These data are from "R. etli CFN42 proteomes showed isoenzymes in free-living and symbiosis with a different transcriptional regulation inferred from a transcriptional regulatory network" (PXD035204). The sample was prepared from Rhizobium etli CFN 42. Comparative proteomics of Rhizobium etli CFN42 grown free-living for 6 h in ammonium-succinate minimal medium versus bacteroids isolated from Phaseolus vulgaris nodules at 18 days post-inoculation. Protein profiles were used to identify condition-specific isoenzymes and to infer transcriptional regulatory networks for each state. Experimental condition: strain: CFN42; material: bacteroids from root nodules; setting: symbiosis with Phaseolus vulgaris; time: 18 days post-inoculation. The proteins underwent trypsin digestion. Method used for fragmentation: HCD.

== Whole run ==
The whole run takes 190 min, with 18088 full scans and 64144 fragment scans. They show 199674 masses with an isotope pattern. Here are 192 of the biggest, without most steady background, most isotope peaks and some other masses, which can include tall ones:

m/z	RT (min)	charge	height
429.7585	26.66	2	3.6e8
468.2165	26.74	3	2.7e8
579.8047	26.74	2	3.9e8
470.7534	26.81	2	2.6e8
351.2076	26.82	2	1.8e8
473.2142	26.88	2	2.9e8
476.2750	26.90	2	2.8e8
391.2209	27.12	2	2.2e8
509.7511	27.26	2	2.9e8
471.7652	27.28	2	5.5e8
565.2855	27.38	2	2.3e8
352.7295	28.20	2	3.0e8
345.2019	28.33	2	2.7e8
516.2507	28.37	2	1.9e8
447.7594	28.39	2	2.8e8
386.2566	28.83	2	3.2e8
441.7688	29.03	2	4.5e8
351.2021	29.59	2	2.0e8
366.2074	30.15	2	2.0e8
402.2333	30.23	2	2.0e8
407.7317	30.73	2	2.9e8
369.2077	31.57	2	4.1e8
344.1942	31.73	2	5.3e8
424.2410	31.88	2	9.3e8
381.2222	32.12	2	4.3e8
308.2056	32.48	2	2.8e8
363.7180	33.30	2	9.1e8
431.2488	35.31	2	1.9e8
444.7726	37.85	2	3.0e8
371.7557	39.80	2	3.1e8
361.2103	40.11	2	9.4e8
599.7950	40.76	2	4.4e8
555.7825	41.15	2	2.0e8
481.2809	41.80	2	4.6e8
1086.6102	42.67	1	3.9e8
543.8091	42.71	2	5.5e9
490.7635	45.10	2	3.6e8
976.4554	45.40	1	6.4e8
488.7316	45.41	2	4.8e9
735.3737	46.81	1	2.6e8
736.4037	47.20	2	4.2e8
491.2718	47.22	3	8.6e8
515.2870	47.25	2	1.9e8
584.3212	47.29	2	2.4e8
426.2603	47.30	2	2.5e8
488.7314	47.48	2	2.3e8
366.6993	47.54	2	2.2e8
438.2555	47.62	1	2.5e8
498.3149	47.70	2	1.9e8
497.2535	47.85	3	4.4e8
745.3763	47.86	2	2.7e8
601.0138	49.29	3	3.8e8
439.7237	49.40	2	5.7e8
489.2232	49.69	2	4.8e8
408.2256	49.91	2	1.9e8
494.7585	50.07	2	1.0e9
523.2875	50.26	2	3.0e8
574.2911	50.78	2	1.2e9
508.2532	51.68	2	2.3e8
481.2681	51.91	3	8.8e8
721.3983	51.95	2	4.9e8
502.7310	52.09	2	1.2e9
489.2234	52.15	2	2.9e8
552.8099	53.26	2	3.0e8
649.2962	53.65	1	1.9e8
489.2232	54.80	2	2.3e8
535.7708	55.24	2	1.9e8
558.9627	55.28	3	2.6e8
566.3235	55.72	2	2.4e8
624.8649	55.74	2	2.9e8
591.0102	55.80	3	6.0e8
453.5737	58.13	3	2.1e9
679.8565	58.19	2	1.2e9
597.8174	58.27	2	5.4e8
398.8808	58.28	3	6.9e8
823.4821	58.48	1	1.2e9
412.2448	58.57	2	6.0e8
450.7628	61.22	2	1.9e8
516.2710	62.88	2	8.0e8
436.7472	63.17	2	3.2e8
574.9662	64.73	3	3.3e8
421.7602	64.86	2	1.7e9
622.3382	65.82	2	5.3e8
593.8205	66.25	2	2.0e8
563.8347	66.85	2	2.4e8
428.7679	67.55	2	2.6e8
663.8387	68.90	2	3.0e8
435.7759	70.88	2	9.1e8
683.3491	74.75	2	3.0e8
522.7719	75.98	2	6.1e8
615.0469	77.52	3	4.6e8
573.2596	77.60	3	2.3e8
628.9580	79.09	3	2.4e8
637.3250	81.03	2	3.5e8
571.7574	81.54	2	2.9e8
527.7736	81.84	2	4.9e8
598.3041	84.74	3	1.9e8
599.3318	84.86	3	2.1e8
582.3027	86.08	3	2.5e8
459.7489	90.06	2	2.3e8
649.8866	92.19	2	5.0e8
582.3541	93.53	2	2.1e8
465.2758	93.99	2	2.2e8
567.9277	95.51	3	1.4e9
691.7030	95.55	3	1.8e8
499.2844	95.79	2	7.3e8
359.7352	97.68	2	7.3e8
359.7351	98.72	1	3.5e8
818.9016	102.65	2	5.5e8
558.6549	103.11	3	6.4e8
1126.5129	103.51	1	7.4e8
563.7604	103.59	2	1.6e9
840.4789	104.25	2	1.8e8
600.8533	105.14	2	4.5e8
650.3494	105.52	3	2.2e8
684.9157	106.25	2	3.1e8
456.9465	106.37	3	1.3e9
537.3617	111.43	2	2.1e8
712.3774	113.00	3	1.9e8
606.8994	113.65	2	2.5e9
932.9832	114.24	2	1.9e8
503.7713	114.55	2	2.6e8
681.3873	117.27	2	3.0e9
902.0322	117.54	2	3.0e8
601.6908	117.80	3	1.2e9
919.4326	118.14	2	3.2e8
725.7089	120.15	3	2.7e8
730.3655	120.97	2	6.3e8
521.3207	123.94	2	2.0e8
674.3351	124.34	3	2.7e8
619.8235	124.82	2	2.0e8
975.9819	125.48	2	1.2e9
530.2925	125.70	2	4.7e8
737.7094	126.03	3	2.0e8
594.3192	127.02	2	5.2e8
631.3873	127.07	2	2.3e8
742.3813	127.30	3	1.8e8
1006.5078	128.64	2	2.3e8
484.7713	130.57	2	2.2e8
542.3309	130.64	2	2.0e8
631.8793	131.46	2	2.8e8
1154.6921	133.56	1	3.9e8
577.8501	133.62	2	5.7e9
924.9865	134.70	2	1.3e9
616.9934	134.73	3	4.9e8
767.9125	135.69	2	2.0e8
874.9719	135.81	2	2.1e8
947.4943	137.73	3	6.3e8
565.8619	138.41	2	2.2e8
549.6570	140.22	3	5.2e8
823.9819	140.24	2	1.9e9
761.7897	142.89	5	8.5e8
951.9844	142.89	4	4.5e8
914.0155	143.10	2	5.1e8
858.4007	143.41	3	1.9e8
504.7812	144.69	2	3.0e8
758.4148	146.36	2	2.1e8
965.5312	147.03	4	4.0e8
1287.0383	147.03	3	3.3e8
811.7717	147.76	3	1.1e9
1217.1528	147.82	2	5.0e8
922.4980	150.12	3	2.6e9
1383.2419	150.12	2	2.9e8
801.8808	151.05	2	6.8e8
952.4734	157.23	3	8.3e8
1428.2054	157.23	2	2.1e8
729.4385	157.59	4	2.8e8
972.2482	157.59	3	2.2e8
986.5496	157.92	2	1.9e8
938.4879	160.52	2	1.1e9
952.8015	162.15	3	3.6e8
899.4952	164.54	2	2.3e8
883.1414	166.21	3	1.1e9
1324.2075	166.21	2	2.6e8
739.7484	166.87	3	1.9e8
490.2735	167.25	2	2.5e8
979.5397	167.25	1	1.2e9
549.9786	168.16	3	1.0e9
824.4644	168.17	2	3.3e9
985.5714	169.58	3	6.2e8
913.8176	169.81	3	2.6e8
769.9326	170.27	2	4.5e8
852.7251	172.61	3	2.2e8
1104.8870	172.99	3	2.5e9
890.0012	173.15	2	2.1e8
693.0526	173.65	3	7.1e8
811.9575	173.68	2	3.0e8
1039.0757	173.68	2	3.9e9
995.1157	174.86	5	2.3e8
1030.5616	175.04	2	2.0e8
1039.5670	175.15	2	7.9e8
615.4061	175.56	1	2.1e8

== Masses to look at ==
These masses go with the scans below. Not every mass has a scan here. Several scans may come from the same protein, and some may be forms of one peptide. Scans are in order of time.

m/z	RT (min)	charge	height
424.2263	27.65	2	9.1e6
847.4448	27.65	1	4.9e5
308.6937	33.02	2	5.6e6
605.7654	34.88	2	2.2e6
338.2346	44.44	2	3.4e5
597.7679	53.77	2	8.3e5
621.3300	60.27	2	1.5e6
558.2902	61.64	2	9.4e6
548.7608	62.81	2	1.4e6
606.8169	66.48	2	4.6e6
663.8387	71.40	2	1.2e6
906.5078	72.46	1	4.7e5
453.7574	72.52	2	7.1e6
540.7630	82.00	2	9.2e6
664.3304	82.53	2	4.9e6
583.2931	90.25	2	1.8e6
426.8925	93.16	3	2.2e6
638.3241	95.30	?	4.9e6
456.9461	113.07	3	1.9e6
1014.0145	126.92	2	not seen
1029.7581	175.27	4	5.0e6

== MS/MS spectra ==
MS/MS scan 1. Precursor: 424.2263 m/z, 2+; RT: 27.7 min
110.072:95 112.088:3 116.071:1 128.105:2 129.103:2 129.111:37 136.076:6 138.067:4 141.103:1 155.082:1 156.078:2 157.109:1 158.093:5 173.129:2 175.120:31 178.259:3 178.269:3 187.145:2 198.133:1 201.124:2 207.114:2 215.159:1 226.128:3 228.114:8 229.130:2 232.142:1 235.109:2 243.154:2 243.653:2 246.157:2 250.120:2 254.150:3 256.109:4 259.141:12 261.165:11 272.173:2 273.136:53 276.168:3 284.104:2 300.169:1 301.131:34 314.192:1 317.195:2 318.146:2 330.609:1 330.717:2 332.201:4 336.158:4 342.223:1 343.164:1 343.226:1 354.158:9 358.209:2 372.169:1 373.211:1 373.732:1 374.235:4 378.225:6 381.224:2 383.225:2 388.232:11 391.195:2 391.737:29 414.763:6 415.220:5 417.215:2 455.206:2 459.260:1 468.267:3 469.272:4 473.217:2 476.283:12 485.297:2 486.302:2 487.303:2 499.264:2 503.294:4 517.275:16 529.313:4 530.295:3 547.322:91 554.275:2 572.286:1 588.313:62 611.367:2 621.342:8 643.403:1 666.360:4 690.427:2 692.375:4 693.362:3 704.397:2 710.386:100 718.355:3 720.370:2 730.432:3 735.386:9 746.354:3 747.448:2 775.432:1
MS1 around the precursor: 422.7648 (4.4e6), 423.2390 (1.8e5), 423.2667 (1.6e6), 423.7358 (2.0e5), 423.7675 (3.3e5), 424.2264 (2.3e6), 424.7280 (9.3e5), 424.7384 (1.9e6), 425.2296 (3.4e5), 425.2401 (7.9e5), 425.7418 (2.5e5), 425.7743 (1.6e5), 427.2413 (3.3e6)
Top hit: HYATVTR [confident]
Peak labels: 175.120 [y1]; 276.168 [y2]; 476.283 [y4]; 547.322 [y5]; 710.386 [y6]; 301.131 [b2]; 372.169 [b3]; 473.217 [b4]; 572.286 [b5]; 157.109 [y1-H2O]; 158.093 [y1-NH3]; 259.141 [y2-NH3]; 358.209 [y3-NH3]; 459.260 [y4-NH3]; 529.313 [y5-H2O]; 530.295 [y5-NH3]; 692.375 [y6-H2O]; 693.362 [y6-NH3]; 354.158 [b3-H2O]; 455.206 [b4-H2O]; 554.275 [b5-H2O]; 273.136 [a2]; 415.220 [precursor-H2O(2+)]; 173.129 [int TV-CO]; 201.124 [int TV]; 207.114 [int YA-CO]; 235.109 [int YA]; 318.146 [int YAT-H2O]; 336.158 [int YAT]; 373.211 [int ATVT]; 110.072 [imm. H]; 112.088 [imm. R-NH3]; 136.076 [imm. Y]

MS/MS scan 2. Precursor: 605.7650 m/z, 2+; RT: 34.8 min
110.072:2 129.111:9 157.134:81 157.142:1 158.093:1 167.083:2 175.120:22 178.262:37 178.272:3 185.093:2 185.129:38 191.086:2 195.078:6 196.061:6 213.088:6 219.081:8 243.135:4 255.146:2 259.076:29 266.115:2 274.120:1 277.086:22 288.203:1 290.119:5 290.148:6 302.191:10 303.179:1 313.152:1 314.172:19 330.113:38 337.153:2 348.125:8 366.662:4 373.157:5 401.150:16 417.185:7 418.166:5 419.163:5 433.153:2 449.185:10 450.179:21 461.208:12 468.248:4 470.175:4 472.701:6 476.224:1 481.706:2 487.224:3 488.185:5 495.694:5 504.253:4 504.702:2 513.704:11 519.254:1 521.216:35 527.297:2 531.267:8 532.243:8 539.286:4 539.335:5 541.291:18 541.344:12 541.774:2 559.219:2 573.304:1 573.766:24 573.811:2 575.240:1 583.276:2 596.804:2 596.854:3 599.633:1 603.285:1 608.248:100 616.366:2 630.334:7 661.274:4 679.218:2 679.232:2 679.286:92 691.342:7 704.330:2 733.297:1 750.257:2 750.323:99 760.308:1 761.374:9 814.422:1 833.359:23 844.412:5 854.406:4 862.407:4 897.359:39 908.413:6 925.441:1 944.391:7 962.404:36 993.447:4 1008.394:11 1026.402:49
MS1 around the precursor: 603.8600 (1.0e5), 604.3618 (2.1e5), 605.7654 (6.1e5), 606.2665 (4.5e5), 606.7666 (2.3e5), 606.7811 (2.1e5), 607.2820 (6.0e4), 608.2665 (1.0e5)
Top hit: AIEM(ox)AASAC(cam)DR [confident]
Peak labels: 175.120 [y1]; 290.148 [y2]; 450.179 [y3]; 521.216 [y4]; 608.248 [y5]; 679.286 [y6]; 750.323 [y7]; 897.359 [y8]; 449.185 [y8(2+)]; 1026.402 [y9]; 513.704 [y9(2+)]; 185.129 [b2]; 314.172 [b3]; 461.208 [b4]; 532.243 [b5]; 603.285 [b6]; 158.093 [y1-NH3]; 433.153 [y3-NH3]; 661.274 [y6-H2O]; 733.297 [y7-NH3]; 366.662 [y7-H2O(2+)]; 833.359 [y8-CH4SO]; 417.185 [y8-CH4SO(2+)]; 962.404 [y9-CH4SO]; 1008.394 [y9-H2O]; 481.706 [y9-CH4SO(2+)]; 504.702 [y9-H2O(2+)]; 468.248 [b5-CH4SO]; 539.286 [b6-CH4SO]; 157.134 [a2]; 504.253 [a5]; 573.766 [precursor-CH4SO(2+)]; 191.086 [int M(ox)A-CO]; 219.081 [int M(ox)A]; 243.135 [int IE]; 259.076 [int EM(ox)-H2O]; 277.086 [int EM(ox)]; 290.119 [int M(ox)AA]; 330.113 [int EM(ox)A-H2O]; 348.125 [int EM(ox)A]; 419.163 [int EM(ox)AA]

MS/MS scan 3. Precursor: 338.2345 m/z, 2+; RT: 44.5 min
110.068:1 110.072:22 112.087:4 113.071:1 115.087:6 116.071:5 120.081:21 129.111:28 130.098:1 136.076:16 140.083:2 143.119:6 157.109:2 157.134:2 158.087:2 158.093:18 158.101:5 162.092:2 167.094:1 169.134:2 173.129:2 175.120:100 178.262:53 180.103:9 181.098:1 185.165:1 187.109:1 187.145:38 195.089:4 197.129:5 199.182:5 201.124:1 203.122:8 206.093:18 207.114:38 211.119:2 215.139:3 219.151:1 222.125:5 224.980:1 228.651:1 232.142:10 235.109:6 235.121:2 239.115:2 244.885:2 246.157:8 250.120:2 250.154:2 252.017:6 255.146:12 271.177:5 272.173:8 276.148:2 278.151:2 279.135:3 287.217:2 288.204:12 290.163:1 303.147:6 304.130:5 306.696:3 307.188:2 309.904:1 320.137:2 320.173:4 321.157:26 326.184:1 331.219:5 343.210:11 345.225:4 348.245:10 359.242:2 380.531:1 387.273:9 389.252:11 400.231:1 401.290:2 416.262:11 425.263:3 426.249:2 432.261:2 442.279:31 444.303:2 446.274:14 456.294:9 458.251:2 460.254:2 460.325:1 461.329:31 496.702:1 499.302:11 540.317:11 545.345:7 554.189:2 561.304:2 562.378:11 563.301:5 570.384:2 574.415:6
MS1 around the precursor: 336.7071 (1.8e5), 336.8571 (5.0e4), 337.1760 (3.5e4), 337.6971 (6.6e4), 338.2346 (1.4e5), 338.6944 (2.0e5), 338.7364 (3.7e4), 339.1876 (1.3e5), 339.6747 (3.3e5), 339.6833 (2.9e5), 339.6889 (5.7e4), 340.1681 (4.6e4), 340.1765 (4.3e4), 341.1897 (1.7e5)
Top hit: unknown

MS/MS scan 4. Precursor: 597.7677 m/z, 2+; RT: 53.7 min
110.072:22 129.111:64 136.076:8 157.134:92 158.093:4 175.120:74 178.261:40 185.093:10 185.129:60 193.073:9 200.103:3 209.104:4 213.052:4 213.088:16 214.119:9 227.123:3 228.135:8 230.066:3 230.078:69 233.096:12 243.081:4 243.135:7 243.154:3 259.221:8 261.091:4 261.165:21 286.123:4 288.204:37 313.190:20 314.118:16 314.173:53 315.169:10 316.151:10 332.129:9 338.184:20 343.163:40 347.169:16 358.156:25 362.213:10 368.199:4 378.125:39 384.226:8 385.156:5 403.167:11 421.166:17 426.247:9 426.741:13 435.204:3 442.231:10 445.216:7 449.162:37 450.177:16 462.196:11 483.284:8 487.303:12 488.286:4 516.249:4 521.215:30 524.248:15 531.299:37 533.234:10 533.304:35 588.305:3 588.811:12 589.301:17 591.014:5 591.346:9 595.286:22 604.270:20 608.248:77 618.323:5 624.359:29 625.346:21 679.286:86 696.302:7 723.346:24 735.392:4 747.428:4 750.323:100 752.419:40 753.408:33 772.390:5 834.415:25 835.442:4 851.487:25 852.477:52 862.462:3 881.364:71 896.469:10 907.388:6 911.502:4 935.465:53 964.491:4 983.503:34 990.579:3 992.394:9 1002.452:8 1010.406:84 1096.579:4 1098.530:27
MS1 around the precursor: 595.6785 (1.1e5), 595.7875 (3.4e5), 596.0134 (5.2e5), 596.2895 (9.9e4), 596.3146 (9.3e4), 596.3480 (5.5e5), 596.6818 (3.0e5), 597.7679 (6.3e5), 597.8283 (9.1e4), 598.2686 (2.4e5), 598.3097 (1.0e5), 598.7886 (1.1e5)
Against scan 2, this peptide measures about 15.99 Da lighter. Shared peaks include scan 2's b2, b3, y1, y3, y4, y5, y6 and y7. Moved by the same mass: scan 2's b4 to 445.216, b5 to 516.249, y8 to 881.364, y9 to 1010.406.
Top hit: AIEMAASAC(cam)DR [confident]
Peak labels: 175.120 [y1]; 450.177 [y3]; 521.215 [y4]; 608.248 [y5]; 679.286 [y6]; 750.323 [y7]; 881.364 [y8]; 1010.406 [y9]; 185.129 [b2]; 314.173 [b3]; 445.216 [b4]; 516.249 [b5]; 158.093 [y1-NH3]; 992.394 [y9-H2O]; 157.134 [a2]; 314.118 [int EMA-H2O]; 332.129 [int EMA]; 403.167 [int EMAA]

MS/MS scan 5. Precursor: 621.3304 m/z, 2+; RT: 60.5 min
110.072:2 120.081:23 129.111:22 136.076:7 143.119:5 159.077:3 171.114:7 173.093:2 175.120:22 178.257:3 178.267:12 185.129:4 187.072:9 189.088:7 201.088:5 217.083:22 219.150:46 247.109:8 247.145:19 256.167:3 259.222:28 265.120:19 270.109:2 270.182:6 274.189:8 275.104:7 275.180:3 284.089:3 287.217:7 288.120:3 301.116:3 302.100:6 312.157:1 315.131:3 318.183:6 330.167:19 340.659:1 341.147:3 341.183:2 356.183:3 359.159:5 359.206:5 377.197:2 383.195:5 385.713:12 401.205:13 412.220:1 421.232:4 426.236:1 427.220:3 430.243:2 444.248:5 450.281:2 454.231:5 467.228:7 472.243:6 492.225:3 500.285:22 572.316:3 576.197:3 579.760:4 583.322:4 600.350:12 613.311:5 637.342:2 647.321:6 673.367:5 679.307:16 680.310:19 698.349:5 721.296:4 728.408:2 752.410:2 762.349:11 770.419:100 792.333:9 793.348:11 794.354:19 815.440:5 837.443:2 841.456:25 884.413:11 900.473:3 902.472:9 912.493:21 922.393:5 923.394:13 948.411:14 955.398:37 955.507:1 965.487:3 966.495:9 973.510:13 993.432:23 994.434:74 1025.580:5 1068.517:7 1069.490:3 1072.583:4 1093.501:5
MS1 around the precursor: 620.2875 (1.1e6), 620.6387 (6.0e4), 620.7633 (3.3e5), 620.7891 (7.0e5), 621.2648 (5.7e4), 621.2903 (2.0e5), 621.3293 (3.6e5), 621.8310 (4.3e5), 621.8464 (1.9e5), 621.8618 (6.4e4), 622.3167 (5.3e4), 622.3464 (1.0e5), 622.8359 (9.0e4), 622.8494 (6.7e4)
Top hit: SELAAPTAAAPSR [confident]
Peak labels: 175.120 [y1]; 359.206 [y3]; 430.243 [y4]; 572.316 [y6]; 673.367 [y7]; 770.419 [y8]; 385.713 [y8(2+)]; 841.456 [y9]; 421.232 [y9(2+)]; 912.493 [y10]; 1025.580 [y11]; 217.083 [b2]; 330.167 [b3]; 401.205 [b4]; 472.243 [b5]; 752.410 [y8-H2O]; 377.197 [y8-NH3(2+)]; 312.157 [b3-H2O]; 383.195 [b4-H2O]; 454.231 [b5-H2O]; 189.088 [a2]; 444.248 [a5]; 256.167 [int LAA]; 341.183 [int AAPT]; 412.220 [int PTAAA]
Apparently also in the isolation window: FVAENPDYER/2 at m/z 620.29, with 247.145 [b2]; 318.183 [b3]; 467.228 [y3]; 679.307 [y5]; 793.348 [y6]; 922.393 [y7]; 993.432 [y8]

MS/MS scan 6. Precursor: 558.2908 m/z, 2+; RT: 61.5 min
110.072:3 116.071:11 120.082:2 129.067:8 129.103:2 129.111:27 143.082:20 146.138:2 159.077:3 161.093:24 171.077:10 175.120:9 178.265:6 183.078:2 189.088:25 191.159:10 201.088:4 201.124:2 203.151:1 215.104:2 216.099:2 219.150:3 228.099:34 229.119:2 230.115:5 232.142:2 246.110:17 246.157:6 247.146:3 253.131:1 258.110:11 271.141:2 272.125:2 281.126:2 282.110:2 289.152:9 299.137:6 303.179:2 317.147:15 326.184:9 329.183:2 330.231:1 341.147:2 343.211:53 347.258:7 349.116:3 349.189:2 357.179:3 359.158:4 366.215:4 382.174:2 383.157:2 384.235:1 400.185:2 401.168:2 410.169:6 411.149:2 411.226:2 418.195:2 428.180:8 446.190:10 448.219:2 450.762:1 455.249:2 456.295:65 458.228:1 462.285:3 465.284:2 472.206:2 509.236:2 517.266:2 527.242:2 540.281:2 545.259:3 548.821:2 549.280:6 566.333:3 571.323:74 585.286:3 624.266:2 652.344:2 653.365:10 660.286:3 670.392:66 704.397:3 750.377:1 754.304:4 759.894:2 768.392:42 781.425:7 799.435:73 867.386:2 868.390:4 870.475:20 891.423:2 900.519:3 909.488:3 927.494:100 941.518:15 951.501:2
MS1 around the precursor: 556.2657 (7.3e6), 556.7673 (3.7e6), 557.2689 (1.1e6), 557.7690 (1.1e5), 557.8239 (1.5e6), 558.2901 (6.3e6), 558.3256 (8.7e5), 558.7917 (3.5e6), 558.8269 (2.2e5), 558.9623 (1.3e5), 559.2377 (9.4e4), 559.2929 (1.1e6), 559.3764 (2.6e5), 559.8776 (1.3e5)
Top hit: STGAEVDIPAR [confident]
Peak labels: 175.120 [y1]; 246.157 [y2]; 343.211 [y3]; 456.295 [y4]; 571.323 [y5]; 670.392 [y6]; 799.435 [y7]; 870.475 [y8]; 927.494 [y9]; 189.088 [b2]; 246.110 [b3]; 317.147 [b4]; 446.190 [b5]; 545.259 [b6]; 660.286 [b7]; 326.184 [y3-NH3]; 653.365 [y6-NH3]; 781.425 [y7-H2O]; 909.488 [y9-H2O]; 455.249 [y9-H2O(2+)]; 171.077 [b2-H2O]; 228.099 [b3-H2O]; 299.137 [b4-H2O]; 428.180 [b5-H2O]; 161.093 [a2]; 289.152 [a4]; 418.195 [a5]; 517.266 [a6]; 549.280 [precursor-H2O(2+)]; 129.067 [int GA]; 159.077 [int TG]; 183.078 [int AE-H2O]; 201.088 [int AE]; 201.124 [int EV-CO]; 215.104 [int VD]; 229.119 [int EV]; 230.115 [int TGA]; 258.110 [int GAE]; 357.179 [int GAEV]; 359.158 [int TGAE]

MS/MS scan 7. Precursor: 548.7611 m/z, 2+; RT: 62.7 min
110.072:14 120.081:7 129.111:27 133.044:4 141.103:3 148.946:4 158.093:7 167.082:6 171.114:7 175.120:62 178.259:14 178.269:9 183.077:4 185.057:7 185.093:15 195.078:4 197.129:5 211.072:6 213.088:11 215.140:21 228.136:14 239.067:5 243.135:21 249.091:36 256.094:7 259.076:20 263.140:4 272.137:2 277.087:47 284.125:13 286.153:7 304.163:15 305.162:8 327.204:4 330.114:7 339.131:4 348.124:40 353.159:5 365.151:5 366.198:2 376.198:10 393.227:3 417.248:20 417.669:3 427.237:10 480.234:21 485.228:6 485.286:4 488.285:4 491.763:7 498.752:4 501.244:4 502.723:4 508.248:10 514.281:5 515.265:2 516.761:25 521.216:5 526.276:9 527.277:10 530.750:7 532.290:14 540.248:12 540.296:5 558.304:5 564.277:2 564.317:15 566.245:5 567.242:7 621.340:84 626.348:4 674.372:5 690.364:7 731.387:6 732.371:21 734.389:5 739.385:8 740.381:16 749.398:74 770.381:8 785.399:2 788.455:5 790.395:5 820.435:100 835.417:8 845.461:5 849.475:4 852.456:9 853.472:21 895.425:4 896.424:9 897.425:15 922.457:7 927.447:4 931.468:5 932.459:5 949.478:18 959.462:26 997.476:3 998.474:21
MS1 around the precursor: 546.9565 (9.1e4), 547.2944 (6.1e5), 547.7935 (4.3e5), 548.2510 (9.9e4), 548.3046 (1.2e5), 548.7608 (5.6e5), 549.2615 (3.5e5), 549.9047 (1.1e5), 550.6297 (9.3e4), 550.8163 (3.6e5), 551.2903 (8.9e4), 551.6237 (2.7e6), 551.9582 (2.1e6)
Top hit: M(ox)EAQGFLER [confident]
Peak labels: 175.120 [y1]; 304.163 [y2]; 417.248 [y3]; 564.317 [y4]; 621.340 [y5]; 749.398 [y6]; 820.435 [y7]; 949.478 [y8]; 277.087 [b2]; 348.124 [b3]; 158.093 [y1-NH3]; 286.153 [y2-H2O]; 731.387 [y6-H2O]; 732.371 [y6-NH3]; 366.198 [y6-H2O(2+)]; 931.468 [y8-H2O]; 932.459 [y8-NH3]; 213.088 [b2-CH4SO]; 259.076 [b2-H2O]; 284.125 [b3-CH4SO]; 330.114 [b3-H2O]; 249.091 [a2]; 516.761 [precursor-CH4SO(2+)]; 540.248 [precursor-NH3(2+)]; 215.140 [int LE-CO]; 243.135 [int LE]; 120.081 [imm. F]

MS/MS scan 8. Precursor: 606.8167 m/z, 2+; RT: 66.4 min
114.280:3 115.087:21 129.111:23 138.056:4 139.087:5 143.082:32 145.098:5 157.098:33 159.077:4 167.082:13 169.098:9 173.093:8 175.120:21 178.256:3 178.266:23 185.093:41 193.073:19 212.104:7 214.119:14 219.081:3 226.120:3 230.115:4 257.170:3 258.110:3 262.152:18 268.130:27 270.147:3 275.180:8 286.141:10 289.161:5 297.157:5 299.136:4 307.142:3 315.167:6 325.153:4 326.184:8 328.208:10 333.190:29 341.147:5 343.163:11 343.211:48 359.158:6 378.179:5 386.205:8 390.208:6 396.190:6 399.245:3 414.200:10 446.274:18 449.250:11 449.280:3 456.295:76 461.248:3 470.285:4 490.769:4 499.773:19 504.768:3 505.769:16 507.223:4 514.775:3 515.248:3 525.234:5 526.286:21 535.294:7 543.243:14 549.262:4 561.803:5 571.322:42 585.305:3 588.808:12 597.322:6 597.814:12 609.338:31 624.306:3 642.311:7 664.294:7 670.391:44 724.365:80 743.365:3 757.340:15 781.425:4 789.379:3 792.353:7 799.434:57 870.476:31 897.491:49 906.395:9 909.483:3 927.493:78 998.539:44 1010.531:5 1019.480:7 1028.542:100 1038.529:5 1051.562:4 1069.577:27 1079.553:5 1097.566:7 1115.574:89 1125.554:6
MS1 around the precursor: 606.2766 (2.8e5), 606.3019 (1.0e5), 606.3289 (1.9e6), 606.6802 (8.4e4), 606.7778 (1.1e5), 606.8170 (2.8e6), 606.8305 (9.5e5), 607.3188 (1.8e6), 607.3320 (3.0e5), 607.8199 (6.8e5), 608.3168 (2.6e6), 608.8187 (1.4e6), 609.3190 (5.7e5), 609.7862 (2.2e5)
Compared with scan 6, this peptide measures about 97.05 Da heavier. Shared peaks include that scan's y1, y3, y4, y5, y6, y7, y8 and y9. Shifted by that mass: that scan's b2 to 286.141 (b3 here), b3 to 343.163 (b4 here), b4 to 414.200 (b5 here), b5 to 543.243 (b6 here), b6 to 642.311 (b7 here).
Top hit: PSTGAEVDIPAR [confident]
Peak labels: 175.120 [y1]; 343.211 [y3]; 456.295 [y4]; 571.322 [y5]; 670.391 [y6]; 799.434 [y7]; 870.476 [y8]; 927.493 [y9]; 1028.542 [y10]; 514.775 [y10(2+)]; 1115.574 [y11]; 185.093 [b2]; 286.141 [b3]; 343.163 [b4]; 414.200 [b5]; 543.243 [b6]; 642.311 [b7]; 757.340 [b8]; 326.184 [y3-NH3]; 781.425 [y7-H2O]; 909.483 [y9-H2O]; 1010.531 [y10-H2O]; 505.769 [y10-H2O(2+)]; 1097.566 [y11-H2O]; 167.082 [b2-H2O]; 268.130 [b3-H2O]; 325.153 [b4-H2O]; 396.190 [b5-H2O]; 525.234 [b6-H2O]; 624.306 [b7-H2O]; 157.098 [a2]; 315.167 [a4]; 386.205 [a5]; 515.248 [a6]; 597.814 [precursor-H2O(2+)]; 159.077 [int TG]; 169.098 [int PA]; 212.104 [int TGA-H2O]; 230.115 [int TGA]; 258.110 [int GAE]; 359.158 [int TGAE]

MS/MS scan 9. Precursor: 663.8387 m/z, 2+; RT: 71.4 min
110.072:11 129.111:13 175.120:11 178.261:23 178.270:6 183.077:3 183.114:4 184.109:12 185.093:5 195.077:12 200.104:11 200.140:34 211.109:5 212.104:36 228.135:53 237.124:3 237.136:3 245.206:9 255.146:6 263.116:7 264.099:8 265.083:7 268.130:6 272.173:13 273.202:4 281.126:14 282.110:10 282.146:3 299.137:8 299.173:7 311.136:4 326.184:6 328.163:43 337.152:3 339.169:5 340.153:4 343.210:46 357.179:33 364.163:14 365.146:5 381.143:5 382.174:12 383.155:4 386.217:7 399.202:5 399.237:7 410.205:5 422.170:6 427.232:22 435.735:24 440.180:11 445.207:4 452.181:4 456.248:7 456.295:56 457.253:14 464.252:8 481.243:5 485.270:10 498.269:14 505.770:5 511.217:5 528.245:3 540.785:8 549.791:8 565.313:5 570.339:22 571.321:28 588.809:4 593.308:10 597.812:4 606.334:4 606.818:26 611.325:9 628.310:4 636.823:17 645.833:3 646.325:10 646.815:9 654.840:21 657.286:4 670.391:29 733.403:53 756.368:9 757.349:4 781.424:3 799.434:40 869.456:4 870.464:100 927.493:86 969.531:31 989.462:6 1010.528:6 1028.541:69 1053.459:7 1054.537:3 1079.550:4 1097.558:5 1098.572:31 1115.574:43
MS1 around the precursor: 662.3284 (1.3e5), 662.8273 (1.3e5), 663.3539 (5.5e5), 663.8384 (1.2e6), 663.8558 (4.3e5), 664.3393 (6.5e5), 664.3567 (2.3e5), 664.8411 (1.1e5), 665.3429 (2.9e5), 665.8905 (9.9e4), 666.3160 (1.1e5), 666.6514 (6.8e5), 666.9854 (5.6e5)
Against scan 8, this peptide measures about 114.04 Da heavier. Shared peaks include that scan's y4, y5, y6, y7, y8, y9, y10 and y11. Shifted by that mass: that scan's b2 to 299.137 (b3 here), b5 to 528.245 (b6 here), b6 to 657.286 (b7 here).
Top hit: NPSTGAEVDIPAR [confident]
Peak labels: 175.120 [y1]; 343.210 [y3]; 456.295 [y4]; 571.321 [y5]; 670.391 [y6]; 799.434 [y7]; 870.464 [y8]; 435.735 [y8(2+)]; 927.493 [y9]; 464.252 [y9(2+)]; 1028.541 [y10]; 1115.574 [y11]; 606.818 [y12(2+)]; 212.104 [b2]; 299.137 [b3]; 528.245 [b6]; 657.286 [b7]; 326.184 [y3-NH3]; 781.424 [y7-H2O]; 1010.528 [y10-H2O]; 505.770 [y10-H2O(2+)]; 1097.558 [y11-H2O]; 597.812 [y12-H2O(2+)]; 195.077 [b2-NH3]; 281.126 [b3-H2O]; 282.110 [b3-NH3]; 382.174 [b4-H2O]; 383.155 [b4-NH3]; 440.180 [b5-NH3]; 511.217 [b6-NH3]; 184.109 [a2]; 654.840 [precursor-H2O(2+)]; 185.093 [int PS]
Apparently also in the isolation window: NLEVHYLANPR/2 at m/z 663.35, with 228.135 [b2]; 272.173 [y2]; 357.179 [b3]; 386.217 [y3]; 456.248 [b4]; 457.253 [y4]; 570.339 [y5]; 593.308 [b5]; 733.403 [y6]; 756.368 [b6]; 869.456 [b7]; 969.531 [y8]; 1054.537 [b9]; 1098.572 [y9]

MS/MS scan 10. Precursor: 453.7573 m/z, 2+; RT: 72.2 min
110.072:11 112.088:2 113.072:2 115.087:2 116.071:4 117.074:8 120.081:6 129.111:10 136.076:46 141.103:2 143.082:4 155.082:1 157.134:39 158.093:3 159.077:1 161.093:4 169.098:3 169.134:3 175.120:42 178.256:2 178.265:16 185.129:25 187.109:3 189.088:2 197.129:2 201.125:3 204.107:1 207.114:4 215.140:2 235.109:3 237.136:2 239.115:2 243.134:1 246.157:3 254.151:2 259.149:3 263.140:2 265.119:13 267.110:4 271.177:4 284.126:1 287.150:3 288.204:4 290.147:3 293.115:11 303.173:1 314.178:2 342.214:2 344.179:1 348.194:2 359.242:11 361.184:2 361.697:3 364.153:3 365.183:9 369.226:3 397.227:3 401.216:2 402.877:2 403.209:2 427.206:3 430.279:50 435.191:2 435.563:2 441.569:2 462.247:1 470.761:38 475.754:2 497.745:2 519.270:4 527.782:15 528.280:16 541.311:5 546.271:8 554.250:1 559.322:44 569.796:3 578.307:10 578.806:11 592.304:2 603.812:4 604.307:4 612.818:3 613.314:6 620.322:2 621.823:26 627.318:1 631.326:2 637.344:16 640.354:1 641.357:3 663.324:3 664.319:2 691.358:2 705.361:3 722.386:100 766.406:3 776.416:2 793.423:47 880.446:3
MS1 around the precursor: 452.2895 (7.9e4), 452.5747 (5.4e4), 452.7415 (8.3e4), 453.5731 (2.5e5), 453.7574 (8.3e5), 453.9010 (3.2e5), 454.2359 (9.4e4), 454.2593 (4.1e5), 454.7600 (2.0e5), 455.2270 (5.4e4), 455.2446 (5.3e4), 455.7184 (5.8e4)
Top hit: LAYEAALR [confident]
Peak labels: 175.120 [y1]; 288.204 [y2]; 359.242 [y3]; 430.279 [y4]; 559.322 [y5]; 722.386 [y6]; 361.697 [y6(2+)]; 793.423 [y7]; 185.129 [b2]; 348.194 [b3]; 158.093 [y1-NH3]; 271.177 [y2-NH3]; 342.214 [y3-NH3]; 541.311 [y5-H2O]; 705.361 [y6-NH3]; 157.134 [a2]; 115.087 [int AA-CO]; 143.082 [int AA]; 207.114 [int AY-CO]; 235.109 [int AY]; 265.119 [int YE-CO]; 293.115 [int YE]; 364.153 [int AYE]; 435.191 [int AYEA]; 112.088 [imm. R-NH3]; 136.076 [imm. Y]

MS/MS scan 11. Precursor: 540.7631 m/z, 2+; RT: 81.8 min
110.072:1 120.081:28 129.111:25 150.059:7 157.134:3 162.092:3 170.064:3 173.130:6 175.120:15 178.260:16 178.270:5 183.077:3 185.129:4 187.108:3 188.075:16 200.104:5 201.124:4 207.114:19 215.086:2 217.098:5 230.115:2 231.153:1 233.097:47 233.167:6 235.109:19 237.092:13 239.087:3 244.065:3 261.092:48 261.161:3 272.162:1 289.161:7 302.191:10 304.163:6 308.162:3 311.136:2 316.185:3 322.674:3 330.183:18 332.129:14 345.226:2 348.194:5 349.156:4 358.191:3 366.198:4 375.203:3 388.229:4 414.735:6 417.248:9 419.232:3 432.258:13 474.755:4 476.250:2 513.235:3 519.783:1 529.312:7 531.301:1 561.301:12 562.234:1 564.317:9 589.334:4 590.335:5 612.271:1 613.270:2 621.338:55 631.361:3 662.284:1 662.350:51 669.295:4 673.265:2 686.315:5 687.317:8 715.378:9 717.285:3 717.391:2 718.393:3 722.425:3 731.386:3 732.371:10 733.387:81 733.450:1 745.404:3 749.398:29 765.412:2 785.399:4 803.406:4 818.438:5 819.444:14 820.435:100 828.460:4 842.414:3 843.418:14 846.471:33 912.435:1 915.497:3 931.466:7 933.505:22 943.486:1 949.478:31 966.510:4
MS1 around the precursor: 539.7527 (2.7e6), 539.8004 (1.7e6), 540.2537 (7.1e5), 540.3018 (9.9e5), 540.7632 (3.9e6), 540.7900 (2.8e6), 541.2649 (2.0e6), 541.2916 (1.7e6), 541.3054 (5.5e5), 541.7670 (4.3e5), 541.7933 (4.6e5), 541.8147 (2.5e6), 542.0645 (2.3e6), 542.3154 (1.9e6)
Relative to scan 7, this peptide measures about 16.00 Da lighter. The peaks in common include scan 7's y1, y2, y3, y4, y5, y6, y7 and y8. Moved by the same mass: scan 7's b2 to 261.092, b3 to 332.129.
Top hit: MEAQGFLER [confident]
Peak labels: 175.120 [y1]; 304.163 [y2]; 417.248 [y3]; 564.317 [y4]; 621.338 [y5]; 749.398 [y6]; 375.203 [y6(2+)]; 820.435 [y7]; 949.478 [y8]; 261.092 [b2]; 332.129 [b3]; 731.386 [y6-H2O]; 732.371 [y6-NH3]; 366.198 [y6-H2O(2+)]; 803.406 [y7-NH3]; 931.466 [y8-H2O]; 233.097 [a2]; 200.104 [int AQ]; 233.167 [int FL-CO]; 261.161 [int FL]; 120.081 [imm. F]
Apparently also in the isolation window: FSIATESVAR/2 at m/z 540.79, with 235.109 [b2]; 345.226 [y3]; 348.194 [b3]; 419.232 [b4]; 432.258 [y4]; 561.301 [y5]; 662.350 [y6]; 733.387 [y7]; 846.471 [y8]; 933.505 [y9]

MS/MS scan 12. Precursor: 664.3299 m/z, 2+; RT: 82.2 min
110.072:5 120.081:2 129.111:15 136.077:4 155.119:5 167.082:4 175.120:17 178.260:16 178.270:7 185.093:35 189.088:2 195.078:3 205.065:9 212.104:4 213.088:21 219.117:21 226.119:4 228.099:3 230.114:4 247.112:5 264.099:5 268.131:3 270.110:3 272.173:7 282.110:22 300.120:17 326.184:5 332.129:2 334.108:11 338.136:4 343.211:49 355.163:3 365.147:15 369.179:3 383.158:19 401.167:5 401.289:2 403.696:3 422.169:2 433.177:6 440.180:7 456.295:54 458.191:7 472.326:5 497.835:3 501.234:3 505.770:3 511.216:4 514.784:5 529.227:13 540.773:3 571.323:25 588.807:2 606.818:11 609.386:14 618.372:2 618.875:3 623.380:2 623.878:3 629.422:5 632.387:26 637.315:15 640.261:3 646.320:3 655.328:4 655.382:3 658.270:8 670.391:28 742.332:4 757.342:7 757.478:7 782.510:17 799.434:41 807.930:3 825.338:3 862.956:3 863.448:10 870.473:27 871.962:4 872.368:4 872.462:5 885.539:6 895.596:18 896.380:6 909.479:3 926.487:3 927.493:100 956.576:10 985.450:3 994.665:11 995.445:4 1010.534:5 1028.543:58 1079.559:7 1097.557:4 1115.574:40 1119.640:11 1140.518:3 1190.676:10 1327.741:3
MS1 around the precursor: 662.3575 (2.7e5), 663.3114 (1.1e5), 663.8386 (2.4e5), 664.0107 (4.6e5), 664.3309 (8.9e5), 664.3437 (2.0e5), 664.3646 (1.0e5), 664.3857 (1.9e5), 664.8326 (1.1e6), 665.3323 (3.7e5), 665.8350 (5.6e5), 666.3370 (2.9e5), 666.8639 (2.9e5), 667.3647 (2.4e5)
Compared with scan 9, the neutral mass is about 0.98 Da heavier. The peaks in common include scan 9's y5, y6, y7, y8, y9, y10, y11 and y12(2+). Shifted by that mass: scan 9's b2 to 213.088, b3 to 300.120, b6 to 529.227, b7 to 658.270.
Top hit: N(deam)PSTGAEVDIPAR [confident]
Peak labels: 175.120 [y1]; 343.211 [y3]; 456.295 [y4]; 571.323 [y5]; 670.391 [y6]; 799.434 [y7]; 870.473 [y8]; 927.493 [y9]; 1028.543 [y10]; 1115.574 [y11]; 606.818 [y12(2+)]; 213.088 [b2]; 300.120 [b3]; 401.167 [b4]; 458.191 [b5]; 529.227 [b6]; 658.270 [b7]; 757.342 [b8]; 872.368 [b9]; 985.450 [b10]; 326.184 [y3-NH3]; 909.479 [y9-H2O]; 1010.534 [y10-H2O]; 505.770 [y10-H2O(2+)]; 1097.557 [y11-H2O]; 195.078 [b2-H2O]; 282.110 [b3-H2O]; 383.158 [b4-H2O]; 440.180 [b5-H2O]; 511.216 [b6-H2O]; 640.261 [b7-H2O]; 185.093 [a2]; 501.234 [a6]; 655.328 [precursor-H2O(2+)]; 189.088 [int ST]; 212.104 [int TGA-H2O]; 230.114 [int TGA]

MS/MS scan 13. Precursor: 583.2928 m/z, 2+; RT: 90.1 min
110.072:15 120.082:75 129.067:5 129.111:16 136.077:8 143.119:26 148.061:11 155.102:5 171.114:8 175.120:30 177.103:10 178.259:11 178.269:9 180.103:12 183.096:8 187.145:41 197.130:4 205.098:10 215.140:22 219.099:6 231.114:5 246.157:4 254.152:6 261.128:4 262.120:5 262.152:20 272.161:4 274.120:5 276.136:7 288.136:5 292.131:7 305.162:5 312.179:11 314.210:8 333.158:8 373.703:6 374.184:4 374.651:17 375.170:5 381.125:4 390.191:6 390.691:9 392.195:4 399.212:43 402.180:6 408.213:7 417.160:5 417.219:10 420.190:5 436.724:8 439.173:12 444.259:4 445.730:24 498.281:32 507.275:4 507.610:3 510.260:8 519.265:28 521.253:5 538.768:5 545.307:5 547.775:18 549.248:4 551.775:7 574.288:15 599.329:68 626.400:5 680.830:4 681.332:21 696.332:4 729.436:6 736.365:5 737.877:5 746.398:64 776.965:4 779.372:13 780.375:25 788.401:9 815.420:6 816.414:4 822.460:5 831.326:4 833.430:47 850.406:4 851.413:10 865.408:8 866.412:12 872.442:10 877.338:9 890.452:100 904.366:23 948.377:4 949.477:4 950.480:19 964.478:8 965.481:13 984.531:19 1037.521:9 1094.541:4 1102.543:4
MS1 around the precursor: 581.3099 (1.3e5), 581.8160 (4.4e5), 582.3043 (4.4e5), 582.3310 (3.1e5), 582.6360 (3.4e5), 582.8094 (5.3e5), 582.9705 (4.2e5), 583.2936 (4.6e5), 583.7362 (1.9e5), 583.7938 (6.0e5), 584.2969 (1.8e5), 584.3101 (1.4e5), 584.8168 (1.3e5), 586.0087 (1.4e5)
Top hit: AGFGSFTVSHR [confident]
Peak labels: 175.120 [y1]; 312.179 [y2]; 399.212 [y3]; 498.281 [y4]; 599.329 [y5]; 746.398 [y6]; 373.703 [y6(2+)]; 833.430 [y7]; 417.219 [y7(2+)]; 890.452 [y8]; 445.730 [y8(2+)]; 1037.521 [y9]; 519.265 [y9(2+)]; 1094.541 [y10]; 547.775 [y10(2+)]; 129.067 [b2]; 276.136 [b3]; 333.158 [b4]; 420.190 [b5]; 815.420 [y7-H2O]; 408.213 [y7-H2O(2+)]; 872.442 [y8-H2O]; 436.724 [y8-H2O(2+)]; 510.260 [y9-H2O(2+)]; 538.768 [y10-H2O(2+)]; 402.180 [b5-H2O]; 549.248 [b6-H2O]; 305.162 [a4]; 392.195 [a5]; 574.288 [precursor-H2O(2+)]; 177.103 [int GF-CO]; 205.098 [int GF]; 262.120 [int GFG]; 274.120 [int FGS-H2O]; 292.131 [int FGS]; 110.072 [imm. H]; 120.082 [imm. F]

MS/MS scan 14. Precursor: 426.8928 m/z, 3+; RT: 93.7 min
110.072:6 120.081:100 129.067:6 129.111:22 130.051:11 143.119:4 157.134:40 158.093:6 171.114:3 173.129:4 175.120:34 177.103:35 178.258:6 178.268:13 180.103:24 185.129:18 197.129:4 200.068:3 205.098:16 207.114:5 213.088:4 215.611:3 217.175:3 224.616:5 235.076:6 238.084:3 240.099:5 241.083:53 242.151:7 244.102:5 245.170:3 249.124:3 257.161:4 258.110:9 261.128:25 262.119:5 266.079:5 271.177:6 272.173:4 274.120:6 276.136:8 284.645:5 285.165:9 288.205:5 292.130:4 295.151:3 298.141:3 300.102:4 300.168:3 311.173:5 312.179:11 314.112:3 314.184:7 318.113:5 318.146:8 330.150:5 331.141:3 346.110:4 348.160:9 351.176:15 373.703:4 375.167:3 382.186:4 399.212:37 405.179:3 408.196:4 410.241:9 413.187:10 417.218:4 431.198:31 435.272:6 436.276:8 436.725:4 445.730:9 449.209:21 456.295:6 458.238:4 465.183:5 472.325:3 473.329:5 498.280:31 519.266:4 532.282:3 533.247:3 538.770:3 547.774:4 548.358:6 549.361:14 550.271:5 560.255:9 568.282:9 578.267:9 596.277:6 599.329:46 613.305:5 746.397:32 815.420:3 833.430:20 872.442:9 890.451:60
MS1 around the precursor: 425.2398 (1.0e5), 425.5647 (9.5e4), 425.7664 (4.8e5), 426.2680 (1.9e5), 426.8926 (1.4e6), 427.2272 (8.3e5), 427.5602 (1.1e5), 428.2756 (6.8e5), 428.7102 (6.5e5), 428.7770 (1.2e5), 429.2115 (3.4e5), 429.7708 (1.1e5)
Compared with scan 13, this peptide measures about 113.09 Da heavier. The peaks in common include scan 13's y6, y6(2+), y7, y7(2+), y8, y8(2+), y9(2+) and y10(2+). Shifted by that mass: scan 13's b2 to 242.151 (b3 here).
Top hit: LAGFGSFTVSHR [confident]
Peak labels: 175.120 [y1]; 312.179 [y2]; 399.212 [y3]; 498.280 [y4]; 599.329 [y5]; 300.168 [y5(2+)]; 746.397 [y6]; 373.703 [y6(2+)]; 833.430 [y7]; 417.218 [y7(2+)]; 890.451 [y8]; 445.730 [y8(2+)]; 519.266 [y9(2+)]; 547.774 [y10(2+)]; 185.129 [b2]; 242.151 [b3]; 158.093 [y1-NH3]; 295.151 [y2-NH3]; 382.186 [y3-NH3]; 815.420 [y7-H2O]; 872.442 [y8-H2O]; 436.725 [y8-H2O(2+)]; 538.770 [y10-H2O(2+)]; 157.134 [a2]; 129.067 [int AG]; 177.103 [int GF-CO]; 205.098 [int GF]; 249.124 [int FT]; 262.119 [int GFG]; 274.120 [int FGS-H2O]; 276.136 [int AGF]; 292.130 [int FGS]; 110.072 [imm. H]; 120.081 [imm. F]

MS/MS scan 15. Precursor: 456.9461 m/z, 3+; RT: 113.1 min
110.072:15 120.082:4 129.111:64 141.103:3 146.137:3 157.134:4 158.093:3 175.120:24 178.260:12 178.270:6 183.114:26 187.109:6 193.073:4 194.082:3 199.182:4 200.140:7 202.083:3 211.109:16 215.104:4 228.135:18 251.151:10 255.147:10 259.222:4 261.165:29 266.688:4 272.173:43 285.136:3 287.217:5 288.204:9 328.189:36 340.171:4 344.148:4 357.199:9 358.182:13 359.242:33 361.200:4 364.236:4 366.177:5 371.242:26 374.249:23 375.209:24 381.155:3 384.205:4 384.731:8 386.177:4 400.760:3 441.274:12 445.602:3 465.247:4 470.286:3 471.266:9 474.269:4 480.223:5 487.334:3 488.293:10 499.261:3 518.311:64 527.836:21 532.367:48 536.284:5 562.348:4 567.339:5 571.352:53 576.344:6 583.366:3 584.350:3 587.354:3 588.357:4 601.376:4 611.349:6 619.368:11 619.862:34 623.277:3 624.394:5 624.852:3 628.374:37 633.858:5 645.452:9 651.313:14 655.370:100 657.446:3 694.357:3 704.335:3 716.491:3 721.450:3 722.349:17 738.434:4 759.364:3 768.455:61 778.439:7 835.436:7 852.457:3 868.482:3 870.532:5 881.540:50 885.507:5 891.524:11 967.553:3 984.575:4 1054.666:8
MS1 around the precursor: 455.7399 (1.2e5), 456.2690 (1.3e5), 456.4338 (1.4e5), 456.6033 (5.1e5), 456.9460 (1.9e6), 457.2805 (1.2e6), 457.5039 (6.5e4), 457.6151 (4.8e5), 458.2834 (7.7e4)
Top hit: no peptide assigned

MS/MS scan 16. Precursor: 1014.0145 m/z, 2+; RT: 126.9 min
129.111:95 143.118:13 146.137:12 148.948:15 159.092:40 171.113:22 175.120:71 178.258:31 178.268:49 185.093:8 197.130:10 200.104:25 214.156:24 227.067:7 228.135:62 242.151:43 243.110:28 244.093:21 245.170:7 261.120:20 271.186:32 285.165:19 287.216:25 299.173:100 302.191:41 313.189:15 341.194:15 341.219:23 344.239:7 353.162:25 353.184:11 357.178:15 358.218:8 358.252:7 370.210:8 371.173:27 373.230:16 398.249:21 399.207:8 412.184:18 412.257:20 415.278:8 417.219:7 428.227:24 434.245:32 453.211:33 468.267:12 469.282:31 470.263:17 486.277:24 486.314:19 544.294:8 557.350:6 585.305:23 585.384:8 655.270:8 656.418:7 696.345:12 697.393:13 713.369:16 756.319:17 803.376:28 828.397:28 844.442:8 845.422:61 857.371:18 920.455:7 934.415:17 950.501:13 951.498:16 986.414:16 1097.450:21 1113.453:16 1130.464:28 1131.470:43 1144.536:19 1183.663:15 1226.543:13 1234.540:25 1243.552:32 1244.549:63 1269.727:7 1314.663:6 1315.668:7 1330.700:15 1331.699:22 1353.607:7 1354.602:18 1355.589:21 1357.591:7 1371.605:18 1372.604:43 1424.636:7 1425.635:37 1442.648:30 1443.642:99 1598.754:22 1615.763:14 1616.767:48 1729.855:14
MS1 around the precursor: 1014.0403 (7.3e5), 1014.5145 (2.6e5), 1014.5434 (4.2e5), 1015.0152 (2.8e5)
Top hit: unidentified

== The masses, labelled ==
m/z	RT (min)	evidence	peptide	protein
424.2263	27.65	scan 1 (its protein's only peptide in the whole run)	HYATVTR	fpr (rests on one peptide)
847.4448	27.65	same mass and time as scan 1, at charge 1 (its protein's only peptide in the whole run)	HYATVTR	fpr (rests on one peptide)
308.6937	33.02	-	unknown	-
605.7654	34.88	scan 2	AIEM(ox)AASAC(cam)DR	Probable transcriptional regulator protein, MarR family (Q2K458)
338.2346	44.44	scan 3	unknown	-
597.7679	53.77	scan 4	AIEMAASAC(cam)DR	Probable transcriptional regulator protein, MarR family (Q2K458)
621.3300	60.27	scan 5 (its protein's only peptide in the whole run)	SELAAPTAAAPSR	lppB (rests on one peptide)
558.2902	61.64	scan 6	STGAEVDIPAR	hrm
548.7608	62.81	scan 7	M(ox)EAQGFLER	Probable transcriptional regulator protein, MarR family (Q2K458)
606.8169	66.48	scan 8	PSTGAEVDIPAR	hrm
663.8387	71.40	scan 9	NPSTGAEVDIPAR	hrm
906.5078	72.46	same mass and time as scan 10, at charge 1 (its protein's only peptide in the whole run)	LAYEAALR	Regulator protein of competence-specific genes (Q2K7Y9) (rests on one peptide)
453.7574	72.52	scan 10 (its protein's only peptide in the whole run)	LAYEAALR	Regulator protein of competence-specific genes (Q2K7Y9) (rests on one peptide)
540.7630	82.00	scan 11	MEAQGFLER	Probable transcriptional regulator protein, MarR family (Q2K458)
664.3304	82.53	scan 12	N(deam)PSTGAEVDIPAR	hrm
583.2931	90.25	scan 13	AGFGSFTVSHR	hrm
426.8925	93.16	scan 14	LAGFGSFTVSHR	hrm
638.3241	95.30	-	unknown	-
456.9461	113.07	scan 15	unknown	-
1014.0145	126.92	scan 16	unknown	-
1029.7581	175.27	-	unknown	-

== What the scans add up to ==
- Scans 2, 4, 7 and 11: 2 peptides of Probable transcriptional regulator protein, MarR family (RHE_CH03623, Q2K458). These scans cover residues 108-116 and 140-150 of its 188 residues.
- Scans 6, 8, 9, 12, 13 and 14: 5 peptides of Bacterial nucleoid DNA-binding protein (hrm, Q2K9U4). These scans cover residues 44-55 and 62-74 of its 91 residues.